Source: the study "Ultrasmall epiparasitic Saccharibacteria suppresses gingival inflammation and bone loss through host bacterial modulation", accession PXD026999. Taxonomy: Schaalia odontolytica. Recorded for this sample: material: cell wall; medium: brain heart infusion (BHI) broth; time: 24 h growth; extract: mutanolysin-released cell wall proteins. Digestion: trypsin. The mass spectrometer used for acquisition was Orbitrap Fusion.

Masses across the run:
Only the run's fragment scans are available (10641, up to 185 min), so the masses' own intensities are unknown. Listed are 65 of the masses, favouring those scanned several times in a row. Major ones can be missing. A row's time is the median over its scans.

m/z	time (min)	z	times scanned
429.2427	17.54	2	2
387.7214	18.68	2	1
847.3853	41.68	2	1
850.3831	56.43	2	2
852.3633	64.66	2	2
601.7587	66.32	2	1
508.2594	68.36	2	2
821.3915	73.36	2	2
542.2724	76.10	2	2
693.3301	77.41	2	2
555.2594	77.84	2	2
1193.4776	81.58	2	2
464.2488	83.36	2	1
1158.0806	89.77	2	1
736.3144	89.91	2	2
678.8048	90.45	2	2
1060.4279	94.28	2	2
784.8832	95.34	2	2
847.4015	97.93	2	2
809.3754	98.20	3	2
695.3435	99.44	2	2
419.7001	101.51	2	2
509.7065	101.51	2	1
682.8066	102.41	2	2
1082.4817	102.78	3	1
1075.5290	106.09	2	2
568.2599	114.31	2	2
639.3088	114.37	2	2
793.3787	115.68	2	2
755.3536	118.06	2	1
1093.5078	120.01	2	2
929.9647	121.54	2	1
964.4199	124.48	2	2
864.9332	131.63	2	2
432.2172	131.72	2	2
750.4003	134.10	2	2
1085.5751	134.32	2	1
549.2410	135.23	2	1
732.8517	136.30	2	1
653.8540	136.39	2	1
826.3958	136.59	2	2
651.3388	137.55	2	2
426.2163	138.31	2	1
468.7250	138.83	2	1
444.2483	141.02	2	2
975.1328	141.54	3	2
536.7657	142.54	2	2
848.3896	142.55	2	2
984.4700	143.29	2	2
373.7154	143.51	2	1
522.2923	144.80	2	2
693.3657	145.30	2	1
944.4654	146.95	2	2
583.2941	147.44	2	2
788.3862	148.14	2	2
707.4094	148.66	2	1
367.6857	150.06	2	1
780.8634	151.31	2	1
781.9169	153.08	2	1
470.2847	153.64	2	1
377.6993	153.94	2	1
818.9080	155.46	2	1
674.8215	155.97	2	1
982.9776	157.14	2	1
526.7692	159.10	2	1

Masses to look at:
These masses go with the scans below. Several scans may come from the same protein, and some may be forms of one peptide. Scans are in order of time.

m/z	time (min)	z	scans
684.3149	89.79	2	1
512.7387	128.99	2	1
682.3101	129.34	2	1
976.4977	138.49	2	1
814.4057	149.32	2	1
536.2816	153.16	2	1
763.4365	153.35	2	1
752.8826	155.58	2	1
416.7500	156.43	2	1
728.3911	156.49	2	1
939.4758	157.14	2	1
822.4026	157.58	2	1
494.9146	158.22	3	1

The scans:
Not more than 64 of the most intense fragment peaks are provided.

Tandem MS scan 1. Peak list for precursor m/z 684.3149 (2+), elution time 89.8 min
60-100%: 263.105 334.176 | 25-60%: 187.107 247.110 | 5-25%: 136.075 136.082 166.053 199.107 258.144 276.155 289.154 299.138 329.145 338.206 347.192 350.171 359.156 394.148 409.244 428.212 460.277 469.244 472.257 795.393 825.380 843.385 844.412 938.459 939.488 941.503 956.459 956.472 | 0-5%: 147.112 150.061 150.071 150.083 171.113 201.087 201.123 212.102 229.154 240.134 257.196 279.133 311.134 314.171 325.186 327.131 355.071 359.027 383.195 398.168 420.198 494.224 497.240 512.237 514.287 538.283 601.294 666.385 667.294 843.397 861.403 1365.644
Best hit: SGTTVQEGTLMPM(+15.99)
Certainty: tentative, 50%
Other possibilities: SGTTVQEGTLM(+15.99)PM [speculative, 25%]
Assignments (top candidate): 166.053 [y1] | 199.107 [y2-CH4SO] | 263.105 [y2] | 329.145 [b4-H2O] | 394.148 [y3] | 428.212 [b5-H2O] | 843.385 [b9-H2O] | 861.403 [b9] | 956.472 [b10-H2O]

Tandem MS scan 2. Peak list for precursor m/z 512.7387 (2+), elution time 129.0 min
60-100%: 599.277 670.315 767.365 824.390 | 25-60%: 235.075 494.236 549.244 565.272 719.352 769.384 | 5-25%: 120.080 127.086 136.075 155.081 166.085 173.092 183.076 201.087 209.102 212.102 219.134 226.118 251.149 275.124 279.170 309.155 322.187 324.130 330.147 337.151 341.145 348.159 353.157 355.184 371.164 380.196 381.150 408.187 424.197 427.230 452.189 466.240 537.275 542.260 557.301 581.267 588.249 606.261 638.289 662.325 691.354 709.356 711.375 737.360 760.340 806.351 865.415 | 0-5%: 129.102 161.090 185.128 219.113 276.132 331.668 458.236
Best hit: EAGPAGDAHIS
Certainty: firm, 99%
Assignments: 127.086 [internal-GP-CO] | 155.081 [internal-GP] | 173.092 [a2] | 183.076 [b2-H2O] | 201.087 [b2] | 209.102 [internal-AH] | 219.134 [y2] | 226.118 [internal-AGP] | 251.149 [internal-HI] | 322.187 [internal-AHI] | 324.130 [internal-DAH] | 337.151 [b4-H2O] | 341.145 [internal-PAGD] | 381.150 [internal-GDAH] | 408.187 [b5-H2O] | 427.230 [y4] | 542.260 [y5] | 549.244 [internal-PAGDAH] | 581.267 [y6-H2O] | 599.277 [y6] | 670.315 [y7] | 767.365 [y8] | 824.390 [y9]

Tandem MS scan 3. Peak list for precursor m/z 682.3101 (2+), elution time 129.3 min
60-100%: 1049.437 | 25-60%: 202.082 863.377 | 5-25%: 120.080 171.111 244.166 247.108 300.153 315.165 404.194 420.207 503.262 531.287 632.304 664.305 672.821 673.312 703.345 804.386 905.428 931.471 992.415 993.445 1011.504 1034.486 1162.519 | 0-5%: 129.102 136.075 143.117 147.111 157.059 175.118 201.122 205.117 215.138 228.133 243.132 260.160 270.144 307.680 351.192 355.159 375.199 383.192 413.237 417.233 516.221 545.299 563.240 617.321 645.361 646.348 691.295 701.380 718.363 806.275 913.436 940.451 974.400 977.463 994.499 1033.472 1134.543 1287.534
Best hit: SNIGEC(+57.02)AEVC(+57.02)PK
Certainty: good, 90%
Assignments: 129.102 [y1-H2O] | 143.117 [internal-IG-CO] | 147.111 [y1] | 171.111 [internal-IG] | 202.082 [b2] | 228.133 [internal-NI] | 244.166 [y2] | 300.153 [internal-IGE] | 315.165 [b3] | 355.159 [b4-NH3] | 404.194 [y3] | 503.262 [y4] | 516.221 [y9-H2O(2+)] | 632.304 [y5] | 703.345 [y6] | 863.377 [y7] | 974.400 [y8-H2O] | 992.415 [y8] | 1049.437 [y9] | 1162.519 [y10]

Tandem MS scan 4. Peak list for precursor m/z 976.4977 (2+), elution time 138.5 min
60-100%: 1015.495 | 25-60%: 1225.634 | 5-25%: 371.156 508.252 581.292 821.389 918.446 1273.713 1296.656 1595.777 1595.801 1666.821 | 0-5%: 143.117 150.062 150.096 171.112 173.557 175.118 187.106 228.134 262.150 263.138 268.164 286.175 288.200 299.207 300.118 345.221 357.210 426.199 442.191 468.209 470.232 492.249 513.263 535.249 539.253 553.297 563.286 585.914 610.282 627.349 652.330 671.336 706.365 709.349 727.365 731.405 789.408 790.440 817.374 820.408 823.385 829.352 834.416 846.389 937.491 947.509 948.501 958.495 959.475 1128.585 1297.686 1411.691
Best hit: VSVAPSDAPLPPPGQYNSR
Certainty: firm, 99%
Assignments: 143.117 [internal-VA-CO] | 171.112 [internal-VA] | 175.118 [y1] | 187.106 [b2] | 262.150 [y2] | 268.164 [b3-H2O] | 286.175 [b3] | 300.118 [internal-PSD] | 357.210 [b4] | 371.156 [internal-APSD] | 468.209 [internal-PSDAP] | 508.252 [y9(2+)] | 539.253 [y4] | 581.292 [internal-PSDAPL] | 706.365 [y13(2+)] | 709.349 [b8-H2O] | 727.365 [b8] | 821.389 [y7] | 918.446 [y8] | 937.491 [b10] | 1015.495 [y9] | 1128.585 [y10] | 1225.634 [y11] | 1296.656 [y12] | 1411.691 [y13] | 1595.777 [y15] | 1666.821 [y16]

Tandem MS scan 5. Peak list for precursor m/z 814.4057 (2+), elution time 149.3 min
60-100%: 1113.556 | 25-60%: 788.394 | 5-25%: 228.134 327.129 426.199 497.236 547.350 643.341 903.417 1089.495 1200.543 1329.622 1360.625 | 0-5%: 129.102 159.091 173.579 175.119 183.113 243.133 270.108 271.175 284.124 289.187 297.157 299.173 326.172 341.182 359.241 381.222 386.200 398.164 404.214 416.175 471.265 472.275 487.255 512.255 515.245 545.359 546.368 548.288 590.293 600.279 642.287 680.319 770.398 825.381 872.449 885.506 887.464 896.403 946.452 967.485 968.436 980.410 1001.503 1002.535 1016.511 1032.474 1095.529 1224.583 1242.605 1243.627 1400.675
Best hit: AGVASEPIDPTWDAAK
Certainty: firm, 99%
Assignments: 129.102 [y1-H2O] | 159.091 [imm(W)] | 228.134 [b3] | 271.175 [y3-H2O] | 289.187 [y3] | 299.173 [b4] | 326.172 [internal-PID] | 386.200 [b5] | 404.214 [y4] | 497.236 [b6-H2O] | 515.245 [b6] | 590.293 [y5] | 642.287 [internal-PTWDAA] | 788.394 [y7] | 903.417 [y8] | 1016.511 [y9] | 1095.529 [y10-H2O] | 1113.556 [y10] | 1224.583 [b12] | 1242.605 [y11] | 1329.622 [y12] | 1400.675 [y13]

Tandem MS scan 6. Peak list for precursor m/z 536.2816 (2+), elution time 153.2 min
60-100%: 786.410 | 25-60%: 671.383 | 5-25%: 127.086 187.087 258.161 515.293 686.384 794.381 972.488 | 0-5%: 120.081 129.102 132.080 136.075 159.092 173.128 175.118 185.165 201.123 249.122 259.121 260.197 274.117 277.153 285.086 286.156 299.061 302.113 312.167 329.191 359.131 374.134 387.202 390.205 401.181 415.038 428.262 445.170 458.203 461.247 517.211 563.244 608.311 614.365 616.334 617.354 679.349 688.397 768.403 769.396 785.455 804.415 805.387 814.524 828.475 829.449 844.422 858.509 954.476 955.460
Best hit: VWDGVSVGPR
Certainty: firm, 99%
Assignments: 159.092 [imm(W)] | 175.118 [y1] | 258.161 [a2] | 274.117 [internal-WD-CO] | 286.156 [b2] | 302.113 [internal-WD] | 312.167 [y3-NH3] | 329.191 [y3] | 401.181 [b3] | 428.262 [y4] | 458.203 [b4] | 515.293 [y5] | 614.365 [y6] | 671.383 [y7] | 768.403 [y8-H2O] | 786.410 [y8] | 954.476 [y9-H2O] | 955.460 [y9-NH3] | 972.488 [y9]

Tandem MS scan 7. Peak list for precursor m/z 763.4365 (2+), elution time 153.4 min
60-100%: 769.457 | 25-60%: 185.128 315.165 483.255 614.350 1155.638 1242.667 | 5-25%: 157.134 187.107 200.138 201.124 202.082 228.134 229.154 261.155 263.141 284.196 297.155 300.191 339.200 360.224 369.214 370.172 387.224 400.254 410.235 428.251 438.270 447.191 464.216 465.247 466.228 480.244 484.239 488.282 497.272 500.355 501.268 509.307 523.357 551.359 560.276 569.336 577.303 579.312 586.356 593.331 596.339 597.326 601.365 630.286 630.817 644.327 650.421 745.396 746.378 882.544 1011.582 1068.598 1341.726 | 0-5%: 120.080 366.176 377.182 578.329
Best hit: ALVSSGELPAIQVGGK
Certainty: firm, 99%
Assignments: 157.134 [a2] | 185.128 [b2] | 187.107 [y2-NH3] | 261.155 [y3] | 284.196 [b3] | 300.191 [internal-LVS] | 360.224 [y4] | 387.224 [internal-LVSS] | 488.282 [y5] | 497.272 [b6-H2O] | 509.307 [internal-PAIQV] | 578.329 [y12(2+)] | 601.365 [y6] | 644.327 [b7] | 769.457 [y8] | 882.544 [y9] | 1011.582 [y10] | 1068.598 [y11] | 1155.638 [y12] | 1242.667 [y13] | 1341.726 [y14]

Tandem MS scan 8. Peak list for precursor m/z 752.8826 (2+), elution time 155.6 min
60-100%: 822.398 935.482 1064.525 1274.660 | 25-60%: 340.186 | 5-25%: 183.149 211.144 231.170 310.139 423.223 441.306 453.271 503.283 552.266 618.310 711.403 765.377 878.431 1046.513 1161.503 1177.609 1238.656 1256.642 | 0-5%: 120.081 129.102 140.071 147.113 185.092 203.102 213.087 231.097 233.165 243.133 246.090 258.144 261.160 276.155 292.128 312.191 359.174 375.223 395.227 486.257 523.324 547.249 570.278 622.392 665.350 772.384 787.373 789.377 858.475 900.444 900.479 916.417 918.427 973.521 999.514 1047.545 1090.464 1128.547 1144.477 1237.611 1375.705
Best hit: ETPLELGFDQVEK
Certainty: firm, 99%
Assignments: 120.081 [imm(F)] | 129.102 [y1-H2O] | 147.113 [y1] | 183.149 [internal-PL-CO] | 203.102 [a2] | 211.144 [internal-PL] | 213.087 [b2-H2O] | 231.097 [b2] | 243.133 [internal-LE] | 258.144 [y2-H2O] | 276.155 [y2] | 310.139 [b3-H2O] | 312.191 [internal-TPL] | 340.186 [internal-PLE] | 375.223 [y3] | 423.223 [b4-H2O] | 453.271 [internal-PLEL] | 486.257 [y4-NH3] | 503.283 [y4] | 552.266 [b5-H2O] | 570.278 [b5] | 618.310 [y5] | 665.350 [b6-H2O] | 765.377 [y6] | 822.398 [y7] | 935.482 [y8] | 1046.513 [y9-H2O] | 1064.525 [y9] | 1177.609 [y10] | 1256.642 [y11-H2O] | 1274.660 [y11] | 1375.705 [y12]

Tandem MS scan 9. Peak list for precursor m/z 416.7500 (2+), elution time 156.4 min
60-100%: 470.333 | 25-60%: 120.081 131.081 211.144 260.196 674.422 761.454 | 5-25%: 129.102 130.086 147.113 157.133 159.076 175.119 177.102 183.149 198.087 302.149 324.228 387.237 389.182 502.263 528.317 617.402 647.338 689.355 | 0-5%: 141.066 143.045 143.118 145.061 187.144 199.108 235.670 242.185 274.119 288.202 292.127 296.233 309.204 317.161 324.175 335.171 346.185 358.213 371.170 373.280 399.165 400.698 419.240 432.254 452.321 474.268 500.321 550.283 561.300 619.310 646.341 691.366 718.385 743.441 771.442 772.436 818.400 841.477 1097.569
Best hit: ASGFPIIK
Certainty: firm, 99%
Assignments: 120.081 [imm(F)] | 129.102 [y1-H2O] | 130.086 [y1-NH3] | 131.081 [a2] | 141.066 [b2-H2O] | 145.061 [internal-SG] | 147.113 [y1] | 159.076 [b2] | 183.149 [internal-PI-CO] | 198.087 [b3-H2O] | 211.144 [internal-PI] | 235.670 [y4(2+)] | 242.185 [y2-H2O] | 260.196 [y2] | 274.119 [internal-SGF-H2O] | 292.127 [internal-SGF] | 302.149 [internal-GFP] | 309.204 [y5(2+)] | 324.228 [internal-PII] | 358.213 [internal-FPI] | 373.280 [y3] | 389.182 [internal-SGFP] | 452.321 [y4-H2O] | 470.333 [y4] | 617.402 [y5] | 674.422 [y6] | 743.441 [y7-H2O] | 761.454 [y7]

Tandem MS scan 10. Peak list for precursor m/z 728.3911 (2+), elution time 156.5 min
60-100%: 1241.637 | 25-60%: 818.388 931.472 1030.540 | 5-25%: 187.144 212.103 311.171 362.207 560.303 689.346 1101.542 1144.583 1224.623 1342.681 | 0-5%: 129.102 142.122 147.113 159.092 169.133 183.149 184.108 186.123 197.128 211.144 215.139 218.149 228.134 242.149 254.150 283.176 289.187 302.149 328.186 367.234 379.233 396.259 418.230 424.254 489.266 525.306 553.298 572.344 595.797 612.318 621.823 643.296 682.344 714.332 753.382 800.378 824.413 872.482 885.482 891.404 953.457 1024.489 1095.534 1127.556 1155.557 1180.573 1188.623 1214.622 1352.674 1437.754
Best hit: LTPNVLEEAAEAAK
Certainty: firm, 99%
Assignments: 129.102 [y1-H2O] | 147.113 [y1] | 184.108 [internal-PN-CO] | 187.144 [a2] | 197.128 [b2-H2O] | 212.103 [internal-PN] | 215.139 [b2] | 218.149 [y2] | 289.187 [y3] | 311.171 [internal-PNV] | 418.230 [y4] | 424.254 [internal-PNVL] | 489.266 [y5] | 525.306 [b5] | 553.298 [internal-PNVLE] | 560.303 [y6] | 612.318 [y12-H2O(2+)] | 682.344 [internal-PNVLEE] | 689.346 [y7] | 800.378 [y8-H2O] | 818.388 [y8] | 931.472 [y9] | 1030.540 [y10] | 1127.556 [y11-NH3] | 1144.583 [y11] | 1241.637 [y12] | 1342.681 [y13]

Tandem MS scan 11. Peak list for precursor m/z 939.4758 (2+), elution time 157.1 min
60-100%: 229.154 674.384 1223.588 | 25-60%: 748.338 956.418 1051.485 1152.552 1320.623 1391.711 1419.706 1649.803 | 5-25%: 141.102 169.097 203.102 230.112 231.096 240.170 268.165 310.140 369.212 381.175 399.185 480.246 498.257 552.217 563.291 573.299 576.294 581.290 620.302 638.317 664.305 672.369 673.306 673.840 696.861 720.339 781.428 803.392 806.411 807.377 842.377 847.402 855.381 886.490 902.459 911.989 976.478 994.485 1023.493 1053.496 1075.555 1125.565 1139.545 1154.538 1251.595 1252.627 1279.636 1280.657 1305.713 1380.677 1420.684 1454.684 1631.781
Best hit: ETPAVTGFVGDQHNPVPL
Certainty: good, 90%
Assignments: 203.102 [a2] | 229.154 [y2] | 231.096 [b2] | 268.165 [internal-PAV] | 310.140 [b3-H2O] | 369.212 [internal-TPAV] | 381.175 [b4-H2O] | 399.185 [b4] | 480.246 [b5-H2O] | 498.257 [b5] | 573.299 [internal-PAVTGF] | 581.290 [b6-H2O] | 638.317 [b7-H2O] | 803.392 [b8] | 902.459 [b9] | 976.478 [y9] | 1075.555 [y10] | 1279.636 [y12] | 1380.677 [y13] | 1631.781 [b16-H2O] | 1649.803 [b16]

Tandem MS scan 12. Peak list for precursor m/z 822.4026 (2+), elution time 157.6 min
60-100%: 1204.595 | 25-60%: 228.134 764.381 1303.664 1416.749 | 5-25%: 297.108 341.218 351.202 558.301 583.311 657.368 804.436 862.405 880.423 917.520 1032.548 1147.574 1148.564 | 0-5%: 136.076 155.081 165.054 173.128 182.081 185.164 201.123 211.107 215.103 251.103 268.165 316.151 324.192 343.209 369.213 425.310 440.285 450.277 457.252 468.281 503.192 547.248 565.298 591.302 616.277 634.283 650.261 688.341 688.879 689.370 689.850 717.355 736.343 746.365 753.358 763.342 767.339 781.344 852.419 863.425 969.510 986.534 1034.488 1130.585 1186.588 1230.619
Best hit: LGYGAGDFVPGLTVDY
Certainty: good, 90%
Assignments: 136.076 [imm(Y)] | 182.081 [y1] | 268.165 [internal-PGL] | 297.108 [y2] | 316.151 [internal-TVD] | 369.213 [internal-PGLT] | 468.281 [internal-PGLTV] | 583.311 [internal-PGLTVD] | 616.277 [b7-H2O] | 634.283 [b7] | 746.365 [y7-H2O] | 753.358 [a8] | 763.342 [b8-H2O] | 764.381 [y7] | 781.344 [b8] | 852.419 [a9] | 862.405 [b9-H2O] | 880.423 [b9] | 1034.488 [b11] | 1147.574 [b12] | 1230.619 [b13-H2O]

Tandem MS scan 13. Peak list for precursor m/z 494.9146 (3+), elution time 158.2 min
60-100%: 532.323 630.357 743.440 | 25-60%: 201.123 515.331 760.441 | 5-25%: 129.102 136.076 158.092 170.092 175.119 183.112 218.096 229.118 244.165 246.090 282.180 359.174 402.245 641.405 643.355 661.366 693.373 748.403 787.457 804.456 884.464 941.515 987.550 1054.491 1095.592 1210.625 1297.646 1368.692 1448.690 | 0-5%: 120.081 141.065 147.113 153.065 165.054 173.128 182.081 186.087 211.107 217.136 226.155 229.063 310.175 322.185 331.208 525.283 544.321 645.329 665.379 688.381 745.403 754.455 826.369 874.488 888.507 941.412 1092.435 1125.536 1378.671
Best hit: NASDGPHYGLNLPK
Certainty: firm, 99%
Assignments: 129.102 [y1-H2O] | 136.076 [imm(Y)] | 147.113 [y1] | 158.092 [a2] | 186.087 [b2] | 226.155 [y2-H2O] | 244.165 [y2] | 641.405 [y6] | 804.456 [y7] | 941.515 [y8] | 1095.592 [y10] | 1210.625 [y11] | 1297.646 [y12] | 1368.692 [y13]

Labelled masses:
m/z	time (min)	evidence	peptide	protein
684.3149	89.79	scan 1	SGTTVQEGTLMPM(+15.99) (only a guess)	Amino acid ABC transporter substrate-binding protein (A0A0V8RZM4), if the peptide is right
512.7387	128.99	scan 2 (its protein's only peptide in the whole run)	EAGPAGDAHIS	DUF1023 domain-containing protein (A0A0V8RYN8) (rests on one peptide)
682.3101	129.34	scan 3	SNIGEC(+57.02)AEVC(+57.02)PK	Succinate dehydrogenase (A0A0V8RY08)
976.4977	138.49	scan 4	VSVAPSDAPLPPPGQYNSR	THAP4-like heme-binding domain-containing protein (A0A0V8RZS4)
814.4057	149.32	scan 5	AGVASEPIDPTWDAAK	THAP4-like heme-binding domain-containing protein (A0A0V8RZS4)
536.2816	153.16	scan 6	VWDGVSVGPR	THAP4-like heme-binding domain-containing protein (A0A0V8RZS4)
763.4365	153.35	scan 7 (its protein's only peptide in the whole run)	ALVSSGELPAIQVGGK	DNA-binding protein (A0A0V8RS69) (rests on one peptide)
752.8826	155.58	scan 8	ETPLELGFDQVEK	nusG
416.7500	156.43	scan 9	ASGFPIIK	Succinate dehydrogenase (A0A0V8RY08)
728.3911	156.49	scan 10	LTPNVLEEAAEAAK	nusG
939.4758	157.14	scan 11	ETPAVTGFVGDQHNPVPL	nusG
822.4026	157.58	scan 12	LGYGAGDFVPGLTVDY	Amino acid ABC transporter substrate-binding protein (A0A0V8RZM4)
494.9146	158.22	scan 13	NASDGPHYGLNLPK	Amino acid ABC transporter substrate-binding protein (A0A0V8RZM4)

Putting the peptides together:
- Scans 3 and 9: 2 peptides of Succinate dehydrogenase (APY09_00775, A0A0V8RY08). These scans cover residues 103-110 and 214-225 of its 247 residues.
- Scans 4, 5 and 6: 3 peptides of THAP4-like heme-binding domain-containing protein (APY09_03935, A0A0V8RZS4). These scans cover residues 66-81, 99-117 and 132-141 of its 220 residues.
- Scans 8, 10 and 11: 3 peptides of Transcription termination/antitermination protein NusG (nusG, A0A0V8S071). These scans cover residues 159-176, 185-198 and 251-263 of its 266 residues.
- Scans 12 and 13: 2 peptides of Amino acid ABC transporter substrate-binding protein (APY09_04015, A0A0V8RZM4). These scans cover residues 110-125 and 144-157 of its 210 residues. Scan 1 may belong here too.